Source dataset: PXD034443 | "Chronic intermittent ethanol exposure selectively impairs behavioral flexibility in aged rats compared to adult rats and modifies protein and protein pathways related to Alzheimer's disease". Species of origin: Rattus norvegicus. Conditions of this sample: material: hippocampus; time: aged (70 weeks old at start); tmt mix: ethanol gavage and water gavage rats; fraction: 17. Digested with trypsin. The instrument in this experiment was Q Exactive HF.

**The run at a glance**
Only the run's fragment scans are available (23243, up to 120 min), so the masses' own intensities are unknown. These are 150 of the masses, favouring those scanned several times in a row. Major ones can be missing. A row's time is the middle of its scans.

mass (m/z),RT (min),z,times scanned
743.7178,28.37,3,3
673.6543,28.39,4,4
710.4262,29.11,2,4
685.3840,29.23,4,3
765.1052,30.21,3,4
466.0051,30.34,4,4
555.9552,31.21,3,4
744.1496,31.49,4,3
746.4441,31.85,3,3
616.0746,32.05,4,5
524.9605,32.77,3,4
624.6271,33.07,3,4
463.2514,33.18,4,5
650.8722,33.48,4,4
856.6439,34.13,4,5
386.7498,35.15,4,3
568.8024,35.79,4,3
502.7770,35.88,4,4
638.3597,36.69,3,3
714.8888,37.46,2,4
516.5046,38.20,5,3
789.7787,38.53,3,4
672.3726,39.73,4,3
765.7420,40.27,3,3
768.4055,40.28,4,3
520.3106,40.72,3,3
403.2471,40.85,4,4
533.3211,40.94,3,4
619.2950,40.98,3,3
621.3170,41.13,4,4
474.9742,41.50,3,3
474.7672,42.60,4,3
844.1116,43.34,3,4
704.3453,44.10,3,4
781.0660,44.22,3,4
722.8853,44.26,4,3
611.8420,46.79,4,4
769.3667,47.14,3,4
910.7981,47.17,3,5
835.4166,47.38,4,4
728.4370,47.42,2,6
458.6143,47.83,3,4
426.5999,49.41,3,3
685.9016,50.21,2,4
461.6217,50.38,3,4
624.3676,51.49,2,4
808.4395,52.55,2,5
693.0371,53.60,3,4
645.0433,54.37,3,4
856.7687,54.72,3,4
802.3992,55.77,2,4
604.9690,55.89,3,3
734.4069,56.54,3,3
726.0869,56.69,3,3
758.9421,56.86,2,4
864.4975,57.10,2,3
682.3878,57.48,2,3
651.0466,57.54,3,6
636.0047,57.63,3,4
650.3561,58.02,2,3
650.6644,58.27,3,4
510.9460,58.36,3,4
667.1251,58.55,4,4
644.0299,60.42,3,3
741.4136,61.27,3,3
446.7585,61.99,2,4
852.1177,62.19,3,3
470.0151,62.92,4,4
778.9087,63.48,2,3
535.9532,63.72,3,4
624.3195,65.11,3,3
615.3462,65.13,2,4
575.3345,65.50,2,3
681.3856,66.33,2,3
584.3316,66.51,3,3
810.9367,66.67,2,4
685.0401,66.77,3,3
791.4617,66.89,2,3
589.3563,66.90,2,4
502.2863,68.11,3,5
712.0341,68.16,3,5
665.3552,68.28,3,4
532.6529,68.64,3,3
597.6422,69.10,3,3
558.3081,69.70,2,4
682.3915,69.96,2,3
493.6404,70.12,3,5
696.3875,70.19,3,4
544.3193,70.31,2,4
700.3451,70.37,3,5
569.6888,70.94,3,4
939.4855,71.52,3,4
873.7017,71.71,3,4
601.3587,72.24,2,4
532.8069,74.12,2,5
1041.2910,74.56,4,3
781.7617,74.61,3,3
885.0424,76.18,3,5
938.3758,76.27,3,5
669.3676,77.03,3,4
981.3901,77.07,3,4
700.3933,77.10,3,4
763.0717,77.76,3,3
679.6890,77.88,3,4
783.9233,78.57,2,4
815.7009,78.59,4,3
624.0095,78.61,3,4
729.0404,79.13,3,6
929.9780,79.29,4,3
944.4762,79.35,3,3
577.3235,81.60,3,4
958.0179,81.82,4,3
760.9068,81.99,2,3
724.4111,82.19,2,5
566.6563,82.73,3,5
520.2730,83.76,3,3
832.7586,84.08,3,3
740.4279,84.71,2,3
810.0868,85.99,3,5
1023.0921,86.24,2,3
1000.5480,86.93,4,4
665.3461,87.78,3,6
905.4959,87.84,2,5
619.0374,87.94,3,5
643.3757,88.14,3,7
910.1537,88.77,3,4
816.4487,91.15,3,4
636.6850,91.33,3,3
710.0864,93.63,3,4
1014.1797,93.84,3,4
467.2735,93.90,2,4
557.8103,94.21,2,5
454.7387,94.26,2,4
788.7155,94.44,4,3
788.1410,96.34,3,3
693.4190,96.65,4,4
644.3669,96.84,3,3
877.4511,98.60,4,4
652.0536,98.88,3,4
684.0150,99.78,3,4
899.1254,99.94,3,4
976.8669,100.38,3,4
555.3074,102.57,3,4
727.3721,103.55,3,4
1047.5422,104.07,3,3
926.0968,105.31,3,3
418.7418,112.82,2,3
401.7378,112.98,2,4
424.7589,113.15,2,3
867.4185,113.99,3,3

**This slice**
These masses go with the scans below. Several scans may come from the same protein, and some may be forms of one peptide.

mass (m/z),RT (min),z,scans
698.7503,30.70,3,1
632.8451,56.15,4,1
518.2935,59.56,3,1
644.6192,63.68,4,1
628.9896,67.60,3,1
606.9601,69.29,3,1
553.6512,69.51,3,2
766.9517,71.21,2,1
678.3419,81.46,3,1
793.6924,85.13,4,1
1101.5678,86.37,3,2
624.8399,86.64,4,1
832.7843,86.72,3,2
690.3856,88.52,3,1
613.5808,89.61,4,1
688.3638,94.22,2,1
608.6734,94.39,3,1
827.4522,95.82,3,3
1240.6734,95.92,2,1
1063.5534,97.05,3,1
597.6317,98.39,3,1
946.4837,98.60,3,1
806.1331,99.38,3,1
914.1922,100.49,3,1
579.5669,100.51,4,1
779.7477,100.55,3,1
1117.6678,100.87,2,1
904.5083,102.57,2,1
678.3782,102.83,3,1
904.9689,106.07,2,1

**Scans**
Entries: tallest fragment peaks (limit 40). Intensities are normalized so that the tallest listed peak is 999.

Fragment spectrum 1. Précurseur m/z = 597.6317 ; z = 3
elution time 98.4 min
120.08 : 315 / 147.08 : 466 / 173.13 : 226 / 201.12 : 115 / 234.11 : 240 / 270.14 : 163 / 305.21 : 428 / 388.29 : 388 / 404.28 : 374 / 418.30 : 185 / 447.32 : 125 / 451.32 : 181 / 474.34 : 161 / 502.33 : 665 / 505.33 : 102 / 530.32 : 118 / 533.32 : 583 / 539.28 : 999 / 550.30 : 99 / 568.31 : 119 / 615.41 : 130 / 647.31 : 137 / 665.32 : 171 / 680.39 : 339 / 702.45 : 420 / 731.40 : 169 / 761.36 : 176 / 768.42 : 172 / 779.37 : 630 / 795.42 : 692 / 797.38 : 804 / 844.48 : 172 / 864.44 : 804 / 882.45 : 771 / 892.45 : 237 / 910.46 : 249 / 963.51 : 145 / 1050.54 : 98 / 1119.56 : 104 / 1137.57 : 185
Candidates:
#1 (tmtpro)-IDFDSVSSIMASSQ (secure, 99%)
Assignments: 120.08 is imm(F), 147.08 is y(1), 234.11 is y(2), 305.21 is tag ion, 418.30 is b(1), 505.33 is a(2), 533.32 is b(2), 680.39 is b(3), 795.42 is b(4), 864.44 is b(5)-H2O, 882.45 is b(5), 963.51 is b(6)-H2O, 1050.54 is b(7)-H2O, 1137.57 is b(8)-H2O

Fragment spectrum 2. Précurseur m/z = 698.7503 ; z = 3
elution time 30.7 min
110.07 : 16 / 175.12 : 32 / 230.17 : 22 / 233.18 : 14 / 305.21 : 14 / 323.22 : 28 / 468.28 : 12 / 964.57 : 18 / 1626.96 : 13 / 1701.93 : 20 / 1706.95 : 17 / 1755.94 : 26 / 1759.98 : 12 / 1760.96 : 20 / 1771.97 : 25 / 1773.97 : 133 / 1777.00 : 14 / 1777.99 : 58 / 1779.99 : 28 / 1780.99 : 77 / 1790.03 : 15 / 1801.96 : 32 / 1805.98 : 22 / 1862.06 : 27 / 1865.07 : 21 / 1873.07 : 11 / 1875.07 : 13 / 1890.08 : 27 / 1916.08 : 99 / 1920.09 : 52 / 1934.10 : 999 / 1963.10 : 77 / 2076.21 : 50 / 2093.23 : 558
Candidates:
#1 (tmtpro)-YTK(tmtpro)EEEVK(tmtpro)R (probable, 90%)
Assignments: 175.12 is y(1), 305.21 is tag ion, 468.28 is b(1), 964.57 is y(5), 1626.96 is y(8)

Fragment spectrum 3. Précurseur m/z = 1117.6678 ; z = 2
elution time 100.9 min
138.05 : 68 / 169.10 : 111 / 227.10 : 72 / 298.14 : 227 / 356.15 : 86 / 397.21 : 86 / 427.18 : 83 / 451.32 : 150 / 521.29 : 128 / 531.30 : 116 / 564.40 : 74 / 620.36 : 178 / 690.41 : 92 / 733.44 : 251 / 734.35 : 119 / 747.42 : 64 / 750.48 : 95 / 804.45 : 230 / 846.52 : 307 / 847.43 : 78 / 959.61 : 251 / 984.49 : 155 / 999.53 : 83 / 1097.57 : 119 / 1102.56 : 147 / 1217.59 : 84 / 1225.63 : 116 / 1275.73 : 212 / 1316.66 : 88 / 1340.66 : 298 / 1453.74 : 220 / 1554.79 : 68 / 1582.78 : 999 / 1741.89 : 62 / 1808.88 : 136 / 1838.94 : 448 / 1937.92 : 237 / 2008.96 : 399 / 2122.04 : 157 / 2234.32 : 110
Candidates:
#1 (tmtpro)-TDVIILPEAVEWIK(tmtpro) (secure, 99%)
Assignments: 298.14 is int. PEA, 397.21 is int. PEAV, 451.32 is y(1), 521.29 is b(2), 564.40 is y(2), 620.36 is b(3), 733.44 is b(4), 750.48 is y(3), 846.52 is b(5), 959.61 is b(6), 1275.73 is y(8), 2234.32 is precursor

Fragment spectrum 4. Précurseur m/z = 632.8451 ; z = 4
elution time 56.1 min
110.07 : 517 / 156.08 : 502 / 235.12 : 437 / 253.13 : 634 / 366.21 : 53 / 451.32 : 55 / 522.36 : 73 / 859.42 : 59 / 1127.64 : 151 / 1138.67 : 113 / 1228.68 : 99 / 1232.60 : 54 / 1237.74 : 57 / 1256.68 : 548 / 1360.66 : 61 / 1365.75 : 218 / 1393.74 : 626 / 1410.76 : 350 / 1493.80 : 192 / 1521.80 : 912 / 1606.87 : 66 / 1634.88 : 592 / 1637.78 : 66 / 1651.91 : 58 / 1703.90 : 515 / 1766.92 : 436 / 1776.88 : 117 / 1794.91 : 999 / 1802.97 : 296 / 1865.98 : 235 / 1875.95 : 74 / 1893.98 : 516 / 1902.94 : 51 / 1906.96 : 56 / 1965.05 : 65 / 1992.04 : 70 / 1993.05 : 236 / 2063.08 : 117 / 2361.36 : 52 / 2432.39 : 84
Candidates:
#1 (tmtpro)-K(tmtpro)TC(cam)EEHQLC(cam)VVAVLPH (secure, 99%)
Assignments: 110.07 is imm(H), 156.08 is y(1), 235.12 is y(2)-H2O, 253.13 is y(2), 366.21 is y(3), 1127.64 is b(4), 1228.68 is a(5), 1256.68 is b(5), 1365.75 is a(6), 1393.74 is b(6), 1493.80 is a(7), 1521.80 is b(7), 1634.88 is b(8), 1766.92 is a(9), 1794.91 is b(9), 1865.98 is a(10), 1893.98 is b(10), 1965.05 is a(11), 1993.05 is b(11)

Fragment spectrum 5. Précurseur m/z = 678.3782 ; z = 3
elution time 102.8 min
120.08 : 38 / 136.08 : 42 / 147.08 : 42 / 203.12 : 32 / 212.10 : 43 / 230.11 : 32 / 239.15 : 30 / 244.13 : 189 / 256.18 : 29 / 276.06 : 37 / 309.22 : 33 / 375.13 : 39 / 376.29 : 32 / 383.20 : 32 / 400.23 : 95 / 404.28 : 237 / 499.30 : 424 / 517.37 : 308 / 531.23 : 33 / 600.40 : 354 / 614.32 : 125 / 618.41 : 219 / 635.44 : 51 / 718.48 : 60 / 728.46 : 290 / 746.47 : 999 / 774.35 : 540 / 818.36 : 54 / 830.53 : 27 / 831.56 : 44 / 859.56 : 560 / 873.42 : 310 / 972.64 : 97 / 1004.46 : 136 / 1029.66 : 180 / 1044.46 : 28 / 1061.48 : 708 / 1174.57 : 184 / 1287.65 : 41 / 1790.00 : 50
Candidates:
#1 (tmtpro)-VLTQLLGMVC(cam)DVRPQ (secure, 99%)
Assignments: 147.08 is y(1), 212.10 is int. TQ-H2O, 230.11 is int. TQ, 244.13 is y(2), 256.18 is int. VR, 276.06 is int. C(cam)D, 375.13 is int. VC(cam)D, 376.29 is a(1), 383.20 is y(3)-NH3, 400.23 is y(3), 404.28 is b(1), 499.30 is y(4), 517.37 is b(2), 531.23 is int. C(cam)DVR, 600.40 is b(3)-H2O, 614.32 is y(5), 618.41 is b(3), 718.48 is a(4), 728.46 is b(4)-H2O, 746.47 is b(4), 774.35 is y(6), 831.56 is a(5), 859.56 is b(5), 873.42 is y(7), 972.64 is b(6), 1004.46 is y(8), 1029.66 is b(7), 1044.46 is y(9)-NH3, 1061.48 is y(9), 1174.57 is y(10), 1287.65 is y(11), 1790.00 is b(13)

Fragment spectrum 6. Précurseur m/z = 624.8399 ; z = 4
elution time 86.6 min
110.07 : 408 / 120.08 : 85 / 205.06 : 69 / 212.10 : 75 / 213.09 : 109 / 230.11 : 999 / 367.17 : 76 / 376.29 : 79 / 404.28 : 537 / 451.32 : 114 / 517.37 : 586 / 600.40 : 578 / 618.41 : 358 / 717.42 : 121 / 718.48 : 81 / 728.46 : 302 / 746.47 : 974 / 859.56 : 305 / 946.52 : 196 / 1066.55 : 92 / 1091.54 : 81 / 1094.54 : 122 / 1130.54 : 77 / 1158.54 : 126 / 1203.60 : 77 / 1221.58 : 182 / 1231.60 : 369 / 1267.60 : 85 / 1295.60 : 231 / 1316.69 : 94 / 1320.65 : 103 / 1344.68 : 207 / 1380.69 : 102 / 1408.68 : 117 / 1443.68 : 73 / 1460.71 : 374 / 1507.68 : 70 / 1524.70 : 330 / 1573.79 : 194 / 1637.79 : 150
Relative to scan 5, this peptide measures about 463.22 Da heavier. The peaks in common include scan 5's b(1), b(2), b(3), b(4) and b(5). Moved by the same mass: scan 5's y(9) to 1524.70 (y(13) here), y(10) to 1637.79 (y(14) here).
Candidates:
#1 (tmtpro)-VLTQLLGM(ox)VC(cam)DVRPQVHPN (secure, 99%)
Assignments: 110.07 is imm(H), 205.06 is int. GM(ox), 212.10 is y(2)-H2O, 213.09 is y(2)-NH3, 230.11 is y(2), 367.17 is y(3), 376.29 is a(1), 404.28 is b(1), 517.37 is b(2), 600.40 is b(3)-H2O, 618.41 is b(3), 718.48 is a(4), 728.46 is b(4)-H2O, 746.47 is b(4), 859.56 is b(5), 946.52 is y(8), 1221.58 is y(10), 1320.65 is y(11), 1460.71 is y(13)-CH4SO, 1507.68 is y(13)-NH3, 1524.70 is y(13), 1573.79 is y(14)-CH4SO, 1637.79 is y(14)

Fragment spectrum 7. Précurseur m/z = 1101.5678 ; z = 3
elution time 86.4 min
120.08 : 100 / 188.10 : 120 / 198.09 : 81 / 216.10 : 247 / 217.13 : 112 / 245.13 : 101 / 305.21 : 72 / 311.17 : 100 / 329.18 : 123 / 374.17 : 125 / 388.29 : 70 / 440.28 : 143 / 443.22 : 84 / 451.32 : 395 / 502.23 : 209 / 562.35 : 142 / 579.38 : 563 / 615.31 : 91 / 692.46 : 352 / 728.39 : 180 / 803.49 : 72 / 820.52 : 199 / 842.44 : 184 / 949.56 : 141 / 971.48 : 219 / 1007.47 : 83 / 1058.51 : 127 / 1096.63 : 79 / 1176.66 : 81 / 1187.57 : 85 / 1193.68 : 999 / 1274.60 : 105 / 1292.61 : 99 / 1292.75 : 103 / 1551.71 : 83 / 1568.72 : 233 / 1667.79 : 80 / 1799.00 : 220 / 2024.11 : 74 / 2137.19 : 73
Candidates:
#1 (tmtpro)-NTLNPYYNESFSFEVPFEQIQK(tmtpro) (probable, 90%)
Assignments: 120.08 is imm(F), 217.13 is int. PF-CO, 245.13 is int. PF, 305.21 is tag ion, 311.17 is int. TLN-H2O, 329.18 is int. TLN, 374.17 is int. PFE, 451.32 is y(1), 502.23 is int. PFEQ, 562.35 is y(2)-NH3, 579.38 is y(2), 615.31 is int. PFEQI, 692.46 is y(3), 803.49 is y(4)-NH3, 820.52 is y(4), 949.56 is y(5), 1096.63 is y(6), 1176.66 is y(7)-NH3, 1193.68 is y(7), 1292.75 is y(8)

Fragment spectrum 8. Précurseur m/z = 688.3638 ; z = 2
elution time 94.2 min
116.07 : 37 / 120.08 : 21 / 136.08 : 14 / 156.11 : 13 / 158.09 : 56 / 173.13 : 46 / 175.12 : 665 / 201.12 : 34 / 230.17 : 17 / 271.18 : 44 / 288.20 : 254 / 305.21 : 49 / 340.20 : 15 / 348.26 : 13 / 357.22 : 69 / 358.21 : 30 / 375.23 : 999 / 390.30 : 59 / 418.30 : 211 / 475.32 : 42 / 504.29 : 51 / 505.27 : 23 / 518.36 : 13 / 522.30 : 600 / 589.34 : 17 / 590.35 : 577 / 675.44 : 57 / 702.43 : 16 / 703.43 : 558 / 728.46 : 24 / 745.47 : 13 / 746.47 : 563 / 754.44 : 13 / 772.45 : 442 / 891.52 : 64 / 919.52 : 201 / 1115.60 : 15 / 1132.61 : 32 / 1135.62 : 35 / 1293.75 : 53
Candidates:
#1 (tmtpro)-LGDIC(triox)FSLR (probable, 90%)
Assignments: 120.08 is imm(F), 158.09 is y(1)-NH3, 173.13 is int. SL-CO, 175.12 is y(1), 201.12 is int. SL, 271.18 is y(2)-NH3, 288.20 is y(2), 305.21 is tag ion, 357.22 is y(3)-H2O, 358.21 is y(3)-NH3, 375.23 is y(3), 390.30 is a(1), 418.30 is b(1), 475.32 is b(2), 504.29 is y(4)-H2O, 505.27 is y(4)-NH3, 522.30 is y(4), 590.35 is b(3), 675.44 is a(4), 703.43 is b(4)

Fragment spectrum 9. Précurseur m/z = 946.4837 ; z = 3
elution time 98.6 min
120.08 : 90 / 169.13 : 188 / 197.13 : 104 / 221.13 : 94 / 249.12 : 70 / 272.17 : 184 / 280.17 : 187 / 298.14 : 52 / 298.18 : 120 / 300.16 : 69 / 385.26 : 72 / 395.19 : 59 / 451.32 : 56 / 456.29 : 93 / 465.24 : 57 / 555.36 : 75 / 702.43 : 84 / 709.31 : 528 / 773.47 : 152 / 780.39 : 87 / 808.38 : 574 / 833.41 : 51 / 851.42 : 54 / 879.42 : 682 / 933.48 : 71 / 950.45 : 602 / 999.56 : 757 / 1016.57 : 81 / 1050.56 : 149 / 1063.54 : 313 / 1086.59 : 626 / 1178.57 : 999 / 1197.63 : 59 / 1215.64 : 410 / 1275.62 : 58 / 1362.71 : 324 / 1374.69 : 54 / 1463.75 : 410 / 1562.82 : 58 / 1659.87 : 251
Candidates:
#1 (tmtpro)-C(cam)EDVAALDPVTFESPEAFVALPR (secure, 99%)
Assignments: 120.08 is imm(F), 169.13 is int. PV-CO, 197.13 is int. PV, 221.13 is int. TF-CO, 249.12 is int. TF, 272.17 is y(2), 280.17 is int. PVT-H2O, 298.14 is int. PEA, 298.18 is int. PVT, 300.16 is int. ALD, 385.26 is y(3), 456.29 is y(4), 465.24 is b(1), 555.36 is y(5), 702.43 is y(6), 709.31 is b(3), 773.47 is y(7), 780.39 is a(4), 808.38 is b(4), 851.42 is a(5), 879.42 is b(5), 950.45 is b(6), 999.56 is y(9), 1063.54 is b(7), 1086.59 is y(10), 1178.57 is b(8), 1197.63 is y(11)-H2O, 1215.64 is y(11), 1275.62 is b(9), 1362.71 is y(12), 1374.69 is b(10), 1463.75 is y(13), 1562.82 is y(14), 1659.87 is y(15)

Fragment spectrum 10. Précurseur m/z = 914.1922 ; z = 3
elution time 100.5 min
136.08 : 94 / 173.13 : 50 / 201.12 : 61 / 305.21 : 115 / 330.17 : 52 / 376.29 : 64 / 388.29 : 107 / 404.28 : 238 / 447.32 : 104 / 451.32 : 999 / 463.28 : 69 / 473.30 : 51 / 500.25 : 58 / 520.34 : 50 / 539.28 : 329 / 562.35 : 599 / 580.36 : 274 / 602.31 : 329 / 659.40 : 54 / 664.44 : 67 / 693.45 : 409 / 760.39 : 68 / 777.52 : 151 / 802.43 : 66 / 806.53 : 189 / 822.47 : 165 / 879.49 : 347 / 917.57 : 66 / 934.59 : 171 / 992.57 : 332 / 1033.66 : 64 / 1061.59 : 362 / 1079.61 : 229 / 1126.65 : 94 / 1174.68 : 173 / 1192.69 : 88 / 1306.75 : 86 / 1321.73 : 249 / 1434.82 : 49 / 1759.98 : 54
Candidates:
#1 (tmtpro)-GTVPYGLSLEIGDTVQILEK(tmtpro) (secure, 99%)
Assignments: 136.08 is imm(Y), 173.13 is int. TV-CO, 201.12 is int. TV, 305.21 is tag ion, 330.17 is int. SLE, 451.32 is y(1), 463.28 is b(2), 562.35 is b(3), 580.36 is y(2), 659.40 is b(4), 693.45 is y(3), 806.53 is y(4), 822.47 is b(5), 879.49 is b(6), 917.57 is y(5)-NH3, 934.59 is y(5), 992.57 is b(7), 1033.66 is y(6), 1061.59 is b(8)-H2O, 1079.61 is b(8), 1174.68 is b(9)-H2O, 1192.69 is b(9), 1306.75 is y(9), 1321.73 is b(10), 1434.82 is b(11)

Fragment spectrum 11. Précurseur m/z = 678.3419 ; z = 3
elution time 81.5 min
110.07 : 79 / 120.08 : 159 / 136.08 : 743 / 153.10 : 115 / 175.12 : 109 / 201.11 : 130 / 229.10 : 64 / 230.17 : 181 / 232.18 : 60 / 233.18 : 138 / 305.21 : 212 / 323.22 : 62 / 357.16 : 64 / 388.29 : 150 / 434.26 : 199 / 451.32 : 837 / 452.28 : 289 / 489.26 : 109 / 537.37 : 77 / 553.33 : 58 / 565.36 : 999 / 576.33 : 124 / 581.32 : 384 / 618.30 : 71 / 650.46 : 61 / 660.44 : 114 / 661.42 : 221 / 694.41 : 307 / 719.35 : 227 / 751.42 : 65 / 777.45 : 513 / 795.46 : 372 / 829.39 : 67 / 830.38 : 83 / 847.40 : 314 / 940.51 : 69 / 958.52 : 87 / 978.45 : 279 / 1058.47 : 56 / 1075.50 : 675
Candidates:
#1 (tmtpro)-EFLTYPMQTEWQR (secure, 99%)
Assignments: 120.08 is imm(F), 136.08 is imm(Y), 175.12 is y(1), 201.11 is int. PM-CO, 229.10 is int. PM, 305.21 is tag ion, 357.16 is int. PMQ, 434.26 is b(1), 489.26 is y(3), 553.33 is a(2), 581.32 is b(2), 618.30 is y(4), 694.41 is b(3), 719.35 is y(5), 777.45 is b(4)-H2O, 795.46 is b(4), 829.39 is y(6)-H2O, 830.38 is y(6)-NH3, 847.40 is y(6), 940.51 is b(5)-H2O, 958.52 is b(5), 978.45 is y(7), 1058.47 is y(8)-NH3, 1075.50 is y(8)

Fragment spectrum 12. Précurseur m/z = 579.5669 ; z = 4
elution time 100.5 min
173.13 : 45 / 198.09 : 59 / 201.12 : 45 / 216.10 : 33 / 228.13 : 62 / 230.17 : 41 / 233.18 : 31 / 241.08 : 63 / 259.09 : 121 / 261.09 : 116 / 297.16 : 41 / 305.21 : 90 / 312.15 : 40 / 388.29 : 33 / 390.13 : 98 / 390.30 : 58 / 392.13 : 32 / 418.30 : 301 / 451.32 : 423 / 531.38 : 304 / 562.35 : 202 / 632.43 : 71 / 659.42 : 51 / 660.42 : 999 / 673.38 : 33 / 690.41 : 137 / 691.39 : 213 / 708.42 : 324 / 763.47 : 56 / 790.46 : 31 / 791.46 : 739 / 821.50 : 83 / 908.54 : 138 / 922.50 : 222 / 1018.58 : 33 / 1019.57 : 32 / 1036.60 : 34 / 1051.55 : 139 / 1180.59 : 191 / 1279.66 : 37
Candidates:
#1 (tmtpro)-LLEMMEEVQSLQEK(tmtpro) (secure, 99%)
Assignments: 173.13 is int. SL-CO, 198.09 is int. QS-H2O, 201.12 is int. SL, 216.10 is int. QS, 228.13 is int. VQ, 241.08 is int. EE-H2O, 259.09 is int. EE, 261.09 is int. EM, 305.21 is tag ion, 390.13 is int. MEE, 390.30 is a(1), 392.13 is int. EMM, 418.30 is b(1), 451.32 is y(1), 531.38 is b(2), 562.35 is y(2)-H2O, 632.43 is a(3), 660.42 is b(3), 690.41 is y(3)-H2O, 691.39 is y(3)-NH3, 708.42 is y(3), 763.47 is a(4), 791.46 is b(4), 821.50 is y(4), 908.54 is y(5), 922.50 is b(5), 1018.58 is y(6)-H2O, 1019.57 is y(6)-NH3, 1036.60 is y(6), 1051.55 is b(6), 1180.59 is b(7), 1279.66 is b(8)

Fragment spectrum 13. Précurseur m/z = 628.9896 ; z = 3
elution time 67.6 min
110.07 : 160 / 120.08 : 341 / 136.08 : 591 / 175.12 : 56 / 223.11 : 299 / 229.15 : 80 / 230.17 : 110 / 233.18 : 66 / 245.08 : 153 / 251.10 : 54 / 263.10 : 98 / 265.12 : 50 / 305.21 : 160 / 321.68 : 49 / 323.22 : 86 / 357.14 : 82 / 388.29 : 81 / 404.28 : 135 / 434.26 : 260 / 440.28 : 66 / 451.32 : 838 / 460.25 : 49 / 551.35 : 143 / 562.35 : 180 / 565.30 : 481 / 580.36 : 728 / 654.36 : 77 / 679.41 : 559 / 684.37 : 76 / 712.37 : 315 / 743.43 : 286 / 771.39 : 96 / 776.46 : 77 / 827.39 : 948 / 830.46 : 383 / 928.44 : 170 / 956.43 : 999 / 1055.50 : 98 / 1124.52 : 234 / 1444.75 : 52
Candidates:
#1 (tmtpro)-EMFDEVSYEK(tmtpro) (secure, 99%)
Assignments: 120.08 is imm(F), 136.08 is imm(Y), 223.11 is int. SY-CO, 245.08 is int. DE, 251.10 is int. SY, 263.10 is int. FD, 305.21 is tag ion, 434.26 is b(1), 451.32 is y(1), 562.35 is y(2)-H2O, 565.30 is b(2), 580.36 is y(2), 684.37 is a(3), 712.37 is b(3), 743.43 is y(3), 827.39 is b(4), 830.46 is y(4), 928.44 is a(5), 956.43 is b(5), 1055.50 is b(6), 1124.52 is b(7)-H2O

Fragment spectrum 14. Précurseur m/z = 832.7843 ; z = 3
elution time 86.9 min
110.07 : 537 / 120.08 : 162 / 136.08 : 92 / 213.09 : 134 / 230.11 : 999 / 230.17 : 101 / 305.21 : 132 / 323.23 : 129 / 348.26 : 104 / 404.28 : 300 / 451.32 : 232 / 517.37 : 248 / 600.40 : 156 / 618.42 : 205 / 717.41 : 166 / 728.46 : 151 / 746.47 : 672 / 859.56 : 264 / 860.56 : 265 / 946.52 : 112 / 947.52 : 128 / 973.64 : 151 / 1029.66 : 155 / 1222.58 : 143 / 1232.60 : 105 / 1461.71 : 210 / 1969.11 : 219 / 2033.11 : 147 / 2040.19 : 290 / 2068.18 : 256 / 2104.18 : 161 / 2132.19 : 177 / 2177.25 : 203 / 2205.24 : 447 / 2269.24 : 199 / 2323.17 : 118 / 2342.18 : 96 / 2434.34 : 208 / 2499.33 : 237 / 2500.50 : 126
Same neutral mass as scan 6, at another charge and at about the same time. Shared peaks include scan 6's b(1), b(2), b(3), b(4), b(5), y(2) and y(8).
Candidates:
#1 (tmtpro)-VLTQLLGM(ox)VC(cam)DVRPQVHPN (probable, 90%)
Assignments: 110.07 is imm(H), 213.09 is y(2)-NH3, 230.11 is y(2), 305.21 is tag ion, 404.28 is b(1), 517.37 is b(2), 600.40 is b(3)-H2O, 618.42 is b(3), 728.46 is b(4)-H2O, 746.47 is b(4), 859.56 is b(5), 860.56 is b(5)+i, 946.52 is y(8), 947.52 is y(8)+i, 1029.66 is b(7)

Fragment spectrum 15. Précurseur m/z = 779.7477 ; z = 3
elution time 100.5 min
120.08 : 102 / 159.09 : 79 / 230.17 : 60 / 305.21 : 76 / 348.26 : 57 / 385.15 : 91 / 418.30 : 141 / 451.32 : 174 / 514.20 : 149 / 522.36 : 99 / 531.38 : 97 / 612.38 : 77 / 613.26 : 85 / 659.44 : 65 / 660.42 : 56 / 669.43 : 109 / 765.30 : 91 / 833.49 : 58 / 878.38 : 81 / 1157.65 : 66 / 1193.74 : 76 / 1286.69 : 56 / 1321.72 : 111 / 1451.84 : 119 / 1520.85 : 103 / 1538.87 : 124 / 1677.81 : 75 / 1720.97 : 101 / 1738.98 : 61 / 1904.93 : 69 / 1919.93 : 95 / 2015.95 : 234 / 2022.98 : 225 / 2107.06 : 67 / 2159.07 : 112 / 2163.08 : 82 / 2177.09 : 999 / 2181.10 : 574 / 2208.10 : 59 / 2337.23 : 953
Candidates:
#1 (tmtpro)-LLEMMEEVQSLQEK(tmtpro), carrying a sodium ion in place of a proton (+21.982 Da) at an undetermined site (uncertain, 40%)
Assignments: 305.21 is tag ion, 418.30 is b(1), 451.32 is y(1), 531.38 is b(2), 660.42 is b(3), 1157.65 is y(7), 1286.69 is y(8), 1677.81 is y(11), 1919.93 is y(13), 2337.23 is precursor

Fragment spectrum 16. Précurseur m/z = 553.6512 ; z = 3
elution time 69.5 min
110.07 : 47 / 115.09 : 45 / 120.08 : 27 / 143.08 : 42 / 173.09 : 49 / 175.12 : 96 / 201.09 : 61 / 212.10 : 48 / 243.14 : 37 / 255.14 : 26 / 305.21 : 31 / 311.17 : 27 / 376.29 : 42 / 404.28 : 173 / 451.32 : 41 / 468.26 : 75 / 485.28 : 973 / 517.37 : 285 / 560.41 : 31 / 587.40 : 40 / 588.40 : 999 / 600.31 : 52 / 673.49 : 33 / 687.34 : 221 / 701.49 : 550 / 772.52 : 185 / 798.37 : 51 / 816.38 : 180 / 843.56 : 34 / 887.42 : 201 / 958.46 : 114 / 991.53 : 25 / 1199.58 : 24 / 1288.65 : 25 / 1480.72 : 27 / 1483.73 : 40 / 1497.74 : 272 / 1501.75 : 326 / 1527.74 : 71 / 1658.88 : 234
Candidates:
#1 (tmtpro)-VLALAAESDPNVR (secure, 99%)
Assignments: 115.09 is int. AA-CO, 143.08 is int. AA, 173.09 is int. AE-CO, 175.12 is y(1), 201.09 is int. AE, 212.10 is int. PN, 243.14 is y(4)²⁺, 305.21 is tag ion, 311.17 is int. PNV, 376.29 is a(1), 404.28 is b(1), 468.26 is y(4)-NH3, 485.28 is y(4), 517.37 is b(2), 560.41 is a(3), 588.40 is b(3), 600.31 is y(5), 673.49 is a(4), 687.34 is y(6), 701.49 is b(4), 772.52 is b(5), 798.37 is y(7)-H2O, 816.38 is y(7), 843.56 is b(6), 887.42 is y(8), 958.46 is y(9)

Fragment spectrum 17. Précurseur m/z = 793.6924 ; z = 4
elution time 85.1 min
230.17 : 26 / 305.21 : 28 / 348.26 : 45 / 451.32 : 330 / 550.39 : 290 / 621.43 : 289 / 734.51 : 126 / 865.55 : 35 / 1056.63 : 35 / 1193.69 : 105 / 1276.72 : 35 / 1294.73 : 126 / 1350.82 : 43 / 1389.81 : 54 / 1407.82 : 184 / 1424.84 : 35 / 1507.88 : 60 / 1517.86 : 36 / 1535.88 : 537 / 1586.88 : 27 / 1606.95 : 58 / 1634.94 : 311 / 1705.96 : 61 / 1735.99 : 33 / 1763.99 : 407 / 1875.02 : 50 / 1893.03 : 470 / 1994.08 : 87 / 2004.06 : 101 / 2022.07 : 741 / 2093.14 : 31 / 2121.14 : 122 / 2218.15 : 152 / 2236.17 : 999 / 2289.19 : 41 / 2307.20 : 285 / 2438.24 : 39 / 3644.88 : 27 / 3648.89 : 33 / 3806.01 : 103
Candidates:
#1 (tmtpro)-RPIAQWHTLQVEEEVDAMLAVK(tmtpro) (secure, 99%)
Assignments: 305.21 is tag ion, 451.32 is y(1), 550.39 is y(2), 621.43 is y(3), 734.51 is y(4), 865.55 is y(5), 1056.63 is b(6), 1193.69 is b(7), 1276.72 is b(8)-H2O, 1294.73 is b(8), 1389.81 is b(9)-H2O, 1407.82 is b(9), 1507.88 is a(10), 1517.86 is b(10)-H2O, 1535.88 is b(10), 1606.95 is a(11), 1634.94 is b(11), 1735.99 is a(12), 1763.99 is b(12), 1875.02 is b(13)-H2O, 1893.03 is b(13), 1994.08 is a(14), 2004.06 is b(14)-H2O, 2022.07 is b(14), 2093.14 is a(15), 2121.14 is b(15), 2218.15 is b(16)-H2O, 2236.17 is b(16), 2289.19 is b(17)-H2O, 2307.20 is b(17), 2438.24 is b(18)

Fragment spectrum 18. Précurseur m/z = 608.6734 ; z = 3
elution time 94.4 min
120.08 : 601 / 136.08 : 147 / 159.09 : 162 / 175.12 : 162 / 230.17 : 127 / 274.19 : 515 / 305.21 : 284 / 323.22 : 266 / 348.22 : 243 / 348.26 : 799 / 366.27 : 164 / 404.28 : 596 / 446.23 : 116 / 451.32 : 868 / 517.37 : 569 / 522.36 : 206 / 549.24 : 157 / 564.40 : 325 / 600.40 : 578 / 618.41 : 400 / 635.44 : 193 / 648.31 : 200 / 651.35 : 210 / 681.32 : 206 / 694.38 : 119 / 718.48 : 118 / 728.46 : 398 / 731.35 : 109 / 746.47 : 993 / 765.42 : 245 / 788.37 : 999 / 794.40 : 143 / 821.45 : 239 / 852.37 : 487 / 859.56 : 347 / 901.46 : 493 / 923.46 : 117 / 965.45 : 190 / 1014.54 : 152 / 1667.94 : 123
Relative to scan 6, the neutral mass is about 672.33 Da lighter. Recurring here: that scan's b(1), b(2), b(3), b(4) and b(5). Moved by the same mass: that scan's y(8) to 274.19 (y(2) here), y(10) to 549.24 (y(4) here), y(11) to 648.31 (y(5) here), y(13) to 852.37 (y(7) here), y(14) to 965.45 (y(8) here).
Candidates:
#1 (tmtpro)-VLTQLLGM(ox)VC(cam)DVR (secure, 99%)
Assignments: 175.12 is y(1), 274.19 is y(2), 305.21 is tag ion, 404.28 is b(1), 517.37 is b(2), 549.24 is y(4), 600.40 is b(3)-H2O, 618.41 is b(3), 648.31 is y(5), 718.48 is a(4), 728.46 is b(4)-H2O, 731.35 is y(6)-CH4SO, 746.47 is b(4), 788.37 is y(7)-CH4SO, 852.37 is y(7), 859.56 is b(5), 901.46 is y(8)-CH4SO, 965.45 is y(8), 1014.54 is y(9)-CH4SO

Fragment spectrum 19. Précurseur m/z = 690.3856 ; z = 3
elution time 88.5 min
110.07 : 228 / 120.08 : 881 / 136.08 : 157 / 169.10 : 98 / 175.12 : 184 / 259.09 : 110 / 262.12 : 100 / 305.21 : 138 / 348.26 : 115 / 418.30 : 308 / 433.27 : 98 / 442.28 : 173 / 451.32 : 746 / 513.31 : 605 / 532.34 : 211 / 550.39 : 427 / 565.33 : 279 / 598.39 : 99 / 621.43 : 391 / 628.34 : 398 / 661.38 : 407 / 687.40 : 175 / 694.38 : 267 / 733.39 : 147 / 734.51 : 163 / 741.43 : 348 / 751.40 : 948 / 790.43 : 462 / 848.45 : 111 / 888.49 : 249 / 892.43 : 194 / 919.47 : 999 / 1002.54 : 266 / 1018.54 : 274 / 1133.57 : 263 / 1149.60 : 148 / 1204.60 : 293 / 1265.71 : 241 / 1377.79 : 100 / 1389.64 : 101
Relative to scan 17, the neutral mass is about 1102.61 Da lighter. Shared peaks include that scan's y(1), y(2), y(3) and y(4). Moved by the same mass: that scan's b(10) to 433.27 (b(1) here), b(11) to 532.34 (b(2) here), b(12) to 661.38 (b(3) here), b(13) to 790.43 (b(4) here), b(14) to 919.47 (b(5) here).
Candidates:
#1 (tmtpro)-QVEEEVDAMLAVK(tmtpro) (secure, 99%)
Assignments: 305.21 is tag ion, 433.27 is b(1), 451.32 is y(1), 532.34 is b(2), 550.39 is y(2), 621.43 is y(3), 661.38 is b(3), 734.51 is y(4), 790.43 is b(4), 919.47 is b(5), 1018.54 is b(6), 1133.57 is b(7), 1204.60 is b(8)

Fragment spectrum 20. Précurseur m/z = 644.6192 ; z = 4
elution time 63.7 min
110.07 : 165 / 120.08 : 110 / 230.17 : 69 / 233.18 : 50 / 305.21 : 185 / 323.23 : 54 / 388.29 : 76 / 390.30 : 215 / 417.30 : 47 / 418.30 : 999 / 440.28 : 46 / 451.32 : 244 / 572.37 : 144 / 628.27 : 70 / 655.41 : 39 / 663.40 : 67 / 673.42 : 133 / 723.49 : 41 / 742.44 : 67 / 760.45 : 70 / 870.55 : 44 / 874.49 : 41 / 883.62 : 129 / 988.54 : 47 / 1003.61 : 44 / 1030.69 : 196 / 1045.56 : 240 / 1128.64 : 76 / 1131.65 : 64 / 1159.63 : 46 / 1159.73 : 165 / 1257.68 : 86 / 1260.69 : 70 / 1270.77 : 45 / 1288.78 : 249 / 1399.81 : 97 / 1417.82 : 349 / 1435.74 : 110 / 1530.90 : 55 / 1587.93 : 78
Candidates:
#1 (tmtpro)-IPGTSNNGLEEEFK(tmtpro)K(tmtpro) (secure, 99%)
Assignments: 120.08 is imm(F), 305.21 is tag ion, 390.30 is a(1), 418.30 is b(1), 451.32 is y(1), 572.37 is b(3), 655.41 is b(4)-H2O, 673.42 is b(4), 742.44 is b(5)-H2O, 760.45 is b(5), 874.49 is b(6), 883.62 is y(2), 988.54 is b(7), 1030.69 is y(3), 1045.56 is b(8), 1159.73 is y(4), 1270.77 is y(5)-H2O, 1288.78 is y(5), 1399.81 is y(6)-H2O, 1417.82 is y(6), 1530.90 is y(7), 1587.93 is y(8)

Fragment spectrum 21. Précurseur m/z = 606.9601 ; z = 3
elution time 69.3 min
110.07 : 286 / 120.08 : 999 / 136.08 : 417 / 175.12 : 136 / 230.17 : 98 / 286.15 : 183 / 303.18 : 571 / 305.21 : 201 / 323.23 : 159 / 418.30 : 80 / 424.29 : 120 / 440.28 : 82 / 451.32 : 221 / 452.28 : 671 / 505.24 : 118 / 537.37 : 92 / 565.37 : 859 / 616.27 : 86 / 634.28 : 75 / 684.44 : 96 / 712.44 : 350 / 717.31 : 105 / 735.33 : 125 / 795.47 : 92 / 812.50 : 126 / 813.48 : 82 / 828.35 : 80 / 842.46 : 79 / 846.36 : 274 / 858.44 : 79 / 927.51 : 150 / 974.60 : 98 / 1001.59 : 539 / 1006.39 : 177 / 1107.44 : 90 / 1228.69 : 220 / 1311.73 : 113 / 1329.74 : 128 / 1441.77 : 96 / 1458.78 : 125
Candidates:
#1 (tmtpro)-FLFTC(cam)E(-h2o)TESDQR (favoured, 80%)
#2 (tmtpro)-FLFTC(cam)ET(-h2o)ESDQR (outside chance, 10%)
Assignments, assuming the first: 120.08 is imm(F), 175.12 is y(1), 286.15 is y(2)-NH3, 303.18 is y(2), 305.21 is tag ion, 424.29 is a(1), 452.28 is b(1), 505.24 is y(4), 537.37 is a(2), 565.37 is b(2), 616.27 is y(5)-H2O, 634.28 is y(5), 684.44 is a(3), 712.44 is b(3), 717.31 is y(6)-H2O, 735.33 is y(6), 795.47 is b(4)-H2O, 813.48 is b(4), 828.35 is y(7)-H2O, 846.36 is y(7), 1006.39 is y(8), 1107.44 is y(9)

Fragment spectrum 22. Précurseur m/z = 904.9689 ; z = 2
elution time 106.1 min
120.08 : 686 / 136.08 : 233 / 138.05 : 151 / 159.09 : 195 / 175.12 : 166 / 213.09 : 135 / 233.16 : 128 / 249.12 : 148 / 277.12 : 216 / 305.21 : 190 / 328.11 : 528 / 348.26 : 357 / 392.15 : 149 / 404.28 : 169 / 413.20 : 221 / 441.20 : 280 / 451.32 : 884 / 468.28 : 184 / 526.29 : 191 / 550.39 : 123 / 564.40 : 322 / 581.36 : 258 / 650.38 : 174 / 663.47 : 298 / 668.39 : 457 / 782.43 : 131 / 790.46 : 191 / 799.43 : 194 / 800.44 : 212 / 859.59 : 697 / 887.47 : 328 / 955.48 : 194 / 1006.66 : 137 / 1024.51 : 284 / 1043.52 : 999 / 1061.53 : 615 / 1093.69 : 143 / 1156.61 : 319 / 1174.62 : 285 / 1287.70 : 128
Candidates:
#1 (tmtpro)-YLSMSSSIIFEDI (probable, 90%)
Assignments: 120.08 is imm(F), 136.08 is imm(Y), 305.21 is tag ion, 392.15 is int. FED, 468.28 is b(1), 581.36 is b(2), 650.38 is b(3)-H2O, 668.39 is b(3), 799.43 is b(4), 955.48 is b(6)-H2O

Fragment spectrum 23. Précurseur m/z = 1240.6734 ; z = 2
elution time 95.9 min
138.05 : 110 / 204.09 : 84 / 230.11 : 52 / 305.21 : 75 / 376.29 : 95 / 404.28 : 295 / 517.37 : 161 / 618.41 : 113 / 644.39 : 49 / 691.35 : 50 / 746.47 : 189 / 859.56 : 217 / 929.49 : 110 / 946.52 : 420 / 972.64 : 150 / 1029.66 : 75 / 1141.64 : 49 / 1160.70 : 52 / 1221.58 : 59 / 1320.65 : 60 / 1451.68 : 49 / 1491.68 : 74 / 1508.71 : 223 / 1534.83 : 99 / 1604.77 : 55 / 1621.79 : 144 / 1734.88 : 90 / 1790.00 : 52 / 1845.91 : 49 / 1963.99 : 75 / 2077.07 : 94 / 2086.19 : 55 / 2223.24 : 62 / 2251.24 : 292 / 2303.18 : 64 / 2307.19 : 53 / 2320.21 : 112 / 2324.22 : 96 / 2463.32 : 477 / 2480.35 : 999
Compared with scan 6, this peptide measures about 16.00 Da lighter. Shared peaks include that scan's b(2), b(3), b(4), b(5), y(2), y(8), y(10) and y(11). Shifted by that mass: that scan's y(13) to 1508.71, y(14) to 1621.79.
Candidates:
#1 (tmtpro)-VLTQLLGMVC(cam)DVRPQVHPN (secure, 99%)
Assignments: 230.11 is y(2), 305.21 is tag ion, 376.29 is a(1), 404.28 is b(1), 517.37 is b(2), 618.41 is b(3), 691.35 is y(6), 746.47 is b(4), 859.56 is b(5), 929.49 is y(8)-NH3, 946.52 is y(8), 972.64 is b(6), 1029.66 is b(7), 1160.70 is b(8), 1221.58 is y(10), 1320.65 is y(11), 1451.68 is y(12), 1491.68 is y(13)-NH3, 1508.71 is y(13), 1534.83 is b(11), 1604.77 is y(14)-NH3, 1621.79 is y(14), 1734.88 is y(15), 1790.00 is b(13), 1845.91 is y(16)-NH3, 1963.99 is y(17), 2077.07 is y(18), 2223.24 is a(17), 2251.24 is b(17), 2480.35 is precursor

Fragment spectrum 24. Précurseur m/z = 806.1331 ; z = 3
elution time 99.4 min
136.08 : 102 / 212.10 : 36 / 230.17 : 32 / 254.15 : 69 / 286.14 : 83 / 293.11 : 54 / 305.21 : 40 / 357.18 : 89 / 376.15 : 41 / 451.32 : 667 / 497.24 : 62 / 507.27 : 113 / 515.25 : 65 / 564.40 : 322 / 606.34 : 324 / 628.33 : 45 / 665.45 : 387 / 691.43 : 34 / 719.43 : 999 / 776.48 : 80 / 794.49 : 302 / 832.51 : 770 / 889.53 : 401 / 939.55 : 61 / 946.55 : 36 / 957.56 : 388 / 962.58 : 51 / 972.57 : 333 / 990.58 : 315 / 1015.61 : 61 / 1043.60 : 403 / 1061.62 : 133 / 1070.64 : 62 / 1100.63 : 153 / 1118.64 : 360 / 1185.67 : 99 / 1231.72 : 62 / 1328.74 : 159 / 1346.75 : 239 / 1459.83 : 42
Candidates:
#1 (tmtpro)-SDVLLGTAGLDIYETLK(tmtpro) (secure, 99%)
Assignments: 136.08 is imm(Y), 293.11 is int. YE, 305.21 is tag ion, 357.18 is int. AGLD, 451.32 is y(1), 507.27 is b(2), 564.40 is y(2), 606.34 is b(3), 665.45 is y(3), 691.43 is a(4), 719.43 is b(4), 776.48 is y(4)-H2O, 794.49 is y(4), 832.51 is b(5), 889.53 is b(6), 939.55 is y(5)-H2O, 946.55 is y(15)-H2O²⁺, 957.56 is y(5), 962.58 is a(7), 972.57 is b(7)-H2O, 990.58 is b(7), 1043.60 is b(8)-H2O, 1061.62 is b(8), 1070.64 is y(6), 1100.63 is b(9)-H2O, 1118.64 is b(9), 1185.67 is y(7), 1231.72 is b(10), 1328.74 is b(11)-H2O, 1346.75 is b(11), 1459.83 is b(12)

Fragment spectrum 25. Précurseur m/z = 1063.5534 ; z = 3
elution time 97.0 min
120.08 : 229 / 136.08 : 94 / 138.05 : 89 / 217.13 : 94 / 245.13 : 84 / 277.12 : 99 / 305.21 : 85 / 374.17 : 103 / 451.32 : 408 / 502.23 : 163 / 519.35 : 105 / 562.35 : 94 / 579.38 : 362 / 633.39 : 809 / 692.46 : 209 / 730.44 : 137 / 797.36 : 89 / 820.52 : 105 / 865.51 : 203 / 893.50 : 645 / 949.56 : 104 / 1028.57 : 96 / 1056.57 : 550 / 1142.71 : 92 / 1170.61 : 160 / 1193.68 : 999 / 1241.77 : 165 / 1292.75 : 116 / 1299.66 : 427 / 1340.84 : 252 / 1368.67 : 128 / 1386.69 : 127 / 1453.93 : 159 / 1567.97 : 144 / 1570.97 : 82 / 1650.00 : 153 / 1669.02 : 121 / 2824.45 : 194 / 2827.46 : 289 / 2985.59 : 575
Against scan 7, the neutral mass is about 114.04 Da lighter. Shared peaks include that scan's y(1), y(2), y(3), y(4), y(5), y(7) and y(8).
Candidates:
#1 (tmtpro)-TLNPYYNESFSFEVPFEQIQK(tmtpro) (secure, 99%)
Assignments: 120.08 is imm(F), 136.08 is imm(Y), 217.13 is int. PF-CO, 245.13 is int. PF, 277.12 is int. FE, 305.21 is tag ion, 374.17 is int. PFE, 451.32 is y(1), 502.23 is int. PFEQ, 519.35 is b(2), 562.35 is y(2)-NH3, 579.38 is y(2), 633.39 is b(3), 692.46 is y(3), 730.44 is b(4), 820.52 is y(4), 865.51 is a(5), 893.50 is b(5), 949.56 is y(5), 1028.57 is a(6), 1056.57 is b(6), 1170.61 is b(7), 1193.68 is y(7), 1292.75 is y(8), 1299.66 is b(8), 1368.67 is b(9)-H2O, 1386.69 is b(9)

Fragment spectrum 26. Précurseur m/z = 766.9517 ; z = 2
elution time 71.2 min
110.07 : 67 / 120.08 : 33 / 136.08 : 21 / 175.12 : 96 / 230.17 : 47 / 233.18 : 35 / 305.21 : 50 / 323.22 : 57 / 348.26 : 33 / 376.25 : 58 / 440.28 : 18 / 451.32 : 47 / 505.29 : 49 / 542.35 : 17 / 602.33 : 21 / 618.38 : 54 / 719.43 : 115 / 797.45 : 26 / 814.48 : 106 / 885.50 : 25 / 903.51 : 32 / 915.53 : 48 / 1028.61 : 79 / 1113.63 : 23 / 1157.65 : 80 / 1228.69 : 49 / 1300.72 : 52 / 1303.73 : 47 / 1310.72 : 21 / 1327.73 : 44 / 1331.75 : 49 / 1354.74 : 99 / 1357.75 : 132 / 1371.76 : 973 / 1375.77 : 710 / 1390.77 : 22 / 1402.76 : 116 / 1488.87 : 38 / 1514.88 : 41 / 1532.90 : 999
Candidates:
#1 (tmtpro)-EAIVDAALSALR (uncertain, 60%)
#2 (tmtpro)-AEIVDAALSALR (outside chance, 10%)
Assignments, assuming the first: 175.12 is y(1), 305.21 is tag ion, 505.29 is b(2), 618.38 is b(3), 885.50 is b(6)-H2O, 903.51 is b(6), 915.53 is y(9), 1028.61 is y(10), 1532.90 is precursor

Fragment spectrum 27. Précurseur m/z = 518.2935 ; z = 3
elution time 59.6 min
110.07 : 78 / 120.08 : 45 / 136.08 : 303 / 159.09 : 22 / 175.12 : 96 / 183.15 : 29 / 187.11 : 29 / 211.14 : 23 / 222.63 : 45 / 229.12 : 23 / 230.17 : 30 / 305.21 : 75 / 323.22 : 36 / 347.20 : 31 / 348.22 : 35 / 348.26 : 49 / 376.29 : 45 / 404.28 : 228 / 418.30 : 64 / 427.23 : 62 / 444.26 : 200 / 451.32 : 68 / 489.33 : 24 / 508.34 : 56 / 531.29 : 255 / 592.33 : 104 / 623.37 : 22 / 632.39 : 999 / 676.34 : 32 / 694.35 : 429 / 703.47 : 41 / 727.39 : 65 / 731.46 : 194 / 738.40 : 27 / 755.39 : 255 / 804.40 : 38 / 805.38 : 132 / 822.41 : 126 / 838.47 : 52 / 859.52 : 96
Candidates:
#1 (tmtpro)-VLDVQYSPTAR (secure, 99%)
Assignments: 136.08 is imm(Y), 175.12 is y(1), 222.63 is y(4)²⁺, 229.12 is int. LD, 305.21 is tag ion, 347.20 is y(3), 376.29 is a(1), 404.28 is b(1), 427.23 is y(4)-NH3, 444.26 is y(4), 531.29 is y(5), 632.39 is b(3), 676.34 is y(6)-H2O, 694.35 is y(6), 703.47 is a(4), 731.46 is b(4), 804.40 is y(7)-H2O, 805.38 is y(7)-NH3, 822.41 is y(7), 859.52 is b(5)

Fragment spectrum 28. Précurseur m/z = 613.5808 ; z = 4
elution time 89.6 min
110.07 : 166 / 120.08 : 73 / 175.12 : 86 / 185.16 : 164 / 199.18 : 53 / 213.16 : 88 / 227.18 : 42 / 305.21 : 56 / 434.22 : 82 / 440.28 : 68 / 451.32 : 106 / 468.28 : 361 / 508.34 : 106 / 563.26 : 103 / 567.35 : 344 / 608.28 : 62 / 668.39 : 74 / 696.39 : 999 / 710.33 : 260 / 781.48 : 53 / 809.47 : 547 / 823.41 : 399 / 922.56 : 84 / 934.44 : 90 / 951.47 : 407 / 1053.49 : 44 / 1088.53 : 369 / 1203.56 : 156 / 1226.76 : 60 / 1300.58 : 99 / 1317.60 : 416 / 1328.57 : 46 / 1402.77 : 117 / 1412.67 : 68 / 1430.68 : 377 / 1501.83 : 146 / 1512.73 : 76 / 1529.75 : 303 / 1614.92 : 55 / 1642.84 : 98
Candidates:
#1 (tmtpro)-YVELIVINDHQLFEQMR (secure, 99%)
Assignments: 110.07 is imm(H), 120.08 is imm(F), 175.12 is y(1), 185.16 is int. IV-CO, 199.18 is int. LI-CO, 213.16 is int. IV, 227.18 is int. LI, 305.21 is tag ion, 434.22 is y(3), 440.28 is a(1), 468.28 is b(1), 563.26 is y(4), 567.35 is b(2), 668.39 is a(3), 696.39 is b(3), 710.33 is y(5), 781.48 is a(4), 809.47 is b(4), 823.41 is y(6), 922.56 is b(5), 934.44 is y(7)-NH3, 951.47 is y(7), 1088.53 is y(8), 1203.56 is y(9), 1300.58 is y(10)-NH3, 1317.60 is y(10), 1412.67 is y(11)-H2O, 1430.68 is y(11), 1512.73 is y(12)-NH3, 1529.75 is y(12), 1642.84 is y(13)

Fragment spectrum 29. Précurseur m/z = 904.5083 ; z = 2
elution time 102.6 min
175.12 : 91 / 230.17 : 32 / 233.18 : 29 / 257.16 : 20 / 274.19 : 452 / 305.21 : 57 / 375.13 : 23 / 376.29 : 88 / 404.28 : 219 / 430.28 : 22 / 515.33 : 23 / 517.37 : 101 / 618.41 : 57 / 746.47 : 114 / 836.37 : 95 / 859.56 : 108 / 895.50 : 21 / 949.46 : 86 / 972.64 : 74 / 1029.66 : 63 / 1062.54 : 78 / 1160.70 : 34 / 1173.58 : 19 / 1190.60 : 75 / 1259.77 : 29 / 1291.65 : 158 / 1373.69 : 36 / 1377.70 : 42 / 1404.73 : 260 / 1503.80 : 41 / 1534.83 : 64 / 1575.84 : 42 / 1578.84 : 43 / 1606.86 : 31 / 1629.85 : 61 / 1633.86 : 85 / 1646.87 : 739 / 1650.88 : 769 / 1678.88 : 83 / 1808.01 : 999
Against scan 18, the neutral mass is about 16.00 Da lighter. Shared peaks include scan 18's b(1), b(2), b(3), b(4), b(5), y(1) and y(2). Moved by the same mass: scan 18's y(7) to 836.37, y(8) to 949.46.
Candidates:
#1 (tmtpro)-VLTQLLGMVC(cam)DVR (secure, 99%)
Assignments: 175.12 is y(1), 257.16 is y(2)-NH3, 274.19 is y(2), 305.21 is tag ion, 375.13 is int. VC(cam)D, 376.29 is a(1), 404.28 is b(1), 517.37 is b(2), 618.41 is b(3), 746.47 is b(4), 836.37 is y(7), 859.56 is b(5), 895.50 is precursor-H2O²⁺, 949.46 is y(8), 972.64 is b(6), 1029.66 is b(7), 1062.54 is y(9), 1160.70 is b(8), 1173.58 is y(10)-NH3, 1190.60 is y(10), 1259.77 is b(9), 1291.65 is y(11), 1404.73 is y(12), 1534.83 is b(11), 1808.01 is precursor

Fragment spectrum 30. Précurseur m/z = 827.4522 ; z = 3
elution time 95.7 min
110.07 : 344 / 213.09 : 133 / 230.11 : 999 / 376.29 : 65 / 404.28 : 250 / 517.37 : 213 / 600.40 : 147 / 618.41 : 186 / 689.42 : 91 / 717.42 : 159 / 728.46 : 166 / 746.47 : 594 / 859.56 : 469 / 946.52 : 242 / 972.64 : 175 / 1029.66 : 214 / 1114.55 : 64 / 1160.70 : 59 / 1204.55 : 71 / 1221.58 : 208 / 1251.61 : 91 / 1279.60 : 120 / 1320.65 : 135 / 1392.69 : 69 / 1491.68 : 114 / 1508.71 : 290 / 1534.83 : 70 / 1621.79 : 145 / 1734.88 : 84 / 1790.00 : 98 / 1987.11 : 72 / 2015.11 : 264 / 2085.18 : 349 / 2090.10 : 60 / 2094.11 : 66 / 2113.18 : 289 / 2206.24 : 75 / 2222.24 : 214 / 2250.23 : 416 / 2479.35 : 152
The same neutral mass as scan 23, in a different charge state and at about the same time. The peaks in common include that scan's b(13), y(2), y(8), y(10), y(11), y(13), y(14) and y(15).
Candidates:
#1 (tmtpro)-VLTQLLGMVC(cam)DVRPQVHPN (secure, 99%)
Assignments: 110.07 is imm(H), 213.09 is y(2)-NH3, 230.11 is y(2), 376.29 is a(1), 404.28 is b(1), 517.37 is b(2), 600.40 is b(3)-H2O, 618.41 is b(3), 728.46 is b(4)-H2O, 746.47 is b(4), 859.56 is b(5), 946.52 is y(8), 972.64 is b(6), 1029.66 is b(7), 1160.70 is b(8), 1204.55 is y(10)-NH3, 1221.58 is y(10), 1320.65 is y(11), 1491.68 is y(13)-NH3, 1508.71 is y(13), 1534.83 is b(11), 1621.79 is y(14), 1734.88 is y(15), 1790.00 is b(13), 1987.11 is a(15), 2015.11 is b(15)

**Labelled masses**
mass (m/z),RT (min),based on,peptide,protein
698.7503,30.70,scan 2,(tmtpro)-YTK(tmtpro)EEEVK(tmtpro)R,Mtmr12
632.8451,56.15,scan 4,(tmtpro)-K(tmtpro)TC(cam)EEHQLC(cam)VVAVLPH,Pdia6
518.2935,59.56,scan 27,(tmtpro)-VLDVQYSPTAR,Cadm4
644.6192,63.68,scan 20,(tmtpro)-IPGTSNNGLEEEFK(tmtpro)K(tmtpro),Ptpra
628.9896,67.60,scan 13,(tmtpro)-EMFDEVSYEK(tmtpro),Erap1
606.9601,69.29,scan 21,(tmtpro)-FLFTC(cam)E(-h2o)TESDQR (site uncertain),Adap1
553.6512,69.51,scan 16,(tmtpro)-VLALAAESDPNVR,Nrxn2
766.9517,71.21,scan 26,(tmtpro)-EAIVDAALSALR (uncertain),"Pdia6, if the peptide is right"
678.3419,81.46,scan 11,(tmtpro)-EFLTYPMQTEWQR,Dock4
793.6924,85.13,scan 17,(tmtpro)-RPIAQWHTLQVEEEVDAMLAVK(tmtpro),Syt1
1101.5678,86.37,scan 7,(tmtpro)-NTLNPYYNESFSFEVPFEQIQK(tmtpro),Syt1
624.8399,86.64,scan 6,(tmtpro)-VLTQLLGM(ox)VC(cam)DVRPQVHPN,Atp6v1g2
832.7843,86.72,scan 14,(tmtpro)-VLTQLLGM(ox)VC(cam)DVRPQVHPN,Atp6v1g2
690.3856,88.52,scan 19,(tmtpro)-QVEEEVDAMLAVK(tmtpro),Syt1
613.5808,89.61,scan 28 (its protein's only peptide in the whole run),(tmtpro)-YVELIVINDHQLFEQMR,Adam11 (rests on one peptide)
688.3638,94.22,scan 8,(tmtpro)-LGDIC(triox)FSLR,Syt1 (or a close relative)
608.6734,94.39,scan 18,(tmtpro)-VLTQLLGM(ox)VC(cam)DVR,Atp6v1g2
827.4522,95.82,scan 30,(tmtpro)-VLTQLLGMVC(cam)DVRPQVHPN,Atp6v1g2
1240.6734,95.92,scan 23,(tmtpro)-VLTQLLGMVC(cam)DVRPQVHPN,Atp6v1g2
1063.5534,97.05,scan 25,(tmtpro)-TLNPYYNESFSFEVPFEQIQK(tmtpro),Syt1
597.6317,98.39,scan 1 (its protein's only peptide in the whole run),(tmtpro)-IDFDSVSSIMASSQ,"Eukaryotic translation initiation factor 3, subunit 12 (Predicted), isoform CRA_b (A6J9M4) (rests on one peptide)"
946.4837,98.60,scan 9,(tmtpro)-C(cam)EDVAALDPVTFESPEAFVALPR,Nrxn2
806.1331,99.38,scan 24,(tmtpro)-SDVLLGTAGLDIYETLK(tmtpro),Itch
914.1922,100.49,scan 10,(tmtpro)-GTVPYGLSLEIGDTVQILEK(tmtpro),Dock4
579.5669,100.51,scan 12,(tmtpro)-LLEMMEEVQSLQEK(tmtpro),Mtmr12
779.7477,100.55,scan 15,"(tmtpro)-LLEMMEEVQSLQEK(tmtpro), carrying a sodium ion in place of a proton (+21.982 Da) at an undetermined site (only a guess)","Mtmr12, if the peptide is right"
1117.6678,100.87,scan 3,(tmtpro)-TDVIILPEAVEWIK(tmtpro),Erap1
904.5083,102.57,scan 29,(tmtpro)-VLTQLLGMVC(cam)DVR,Atp6v1g2
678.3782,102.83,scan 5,(tmtpro)-VLTQLLGMVC(cam)DVRPQ,Atp6v1g2
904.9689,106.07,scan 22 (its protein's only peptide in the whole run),(tmtpro)-YLSMSSSIIFEDI,Lmbrd2 (rests on one peptide)

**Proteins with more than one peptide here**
- Scans 2 and 12: 2 peptides of Myotubularin-related protein 12 (Mtmr12, Q5FVM6). These scans cover residues 157-165 and 665-678 of its 748 residues. Scan 15 may belong here too.
- Scans 3 and 13: 2 peptides of Endoplasmic reticulum aminopeptidase 1 (Erap1, Q9JJ22). These scans cover residues 420-429 and 575-588 of its 930 residues.
- Scans 5, 6, 14, 18, 23, 29 and 30: 3 peptides of V-type proton ATPase subunit G (Atp6v1g2, F7EMR7). These scans cover residues 95-113 of its 118 residues.
- Scans 7, 8, 17, 19 and 25: 5 peptides of Synaptotagmin-1 (Syt1, P21707). These scans cover residues 273-281, 333-354 and 399-420 of its 421 residues. 1 of the peptides could also come from a close relative.
- Scans 9 and 16: 2 peptides of Neurexin-2 (Nrxn2, Q63374). These scans cover residues 486-508 and 1323-1335 of its 1715 residues.
- Scans 10 and 11: 2 peptides of Dedicator of cytokinesis protein 4 (Dock4, A0A8I5ZNR8). These scans cover residues 19-38 and 1248-1260 of its 1978 residues.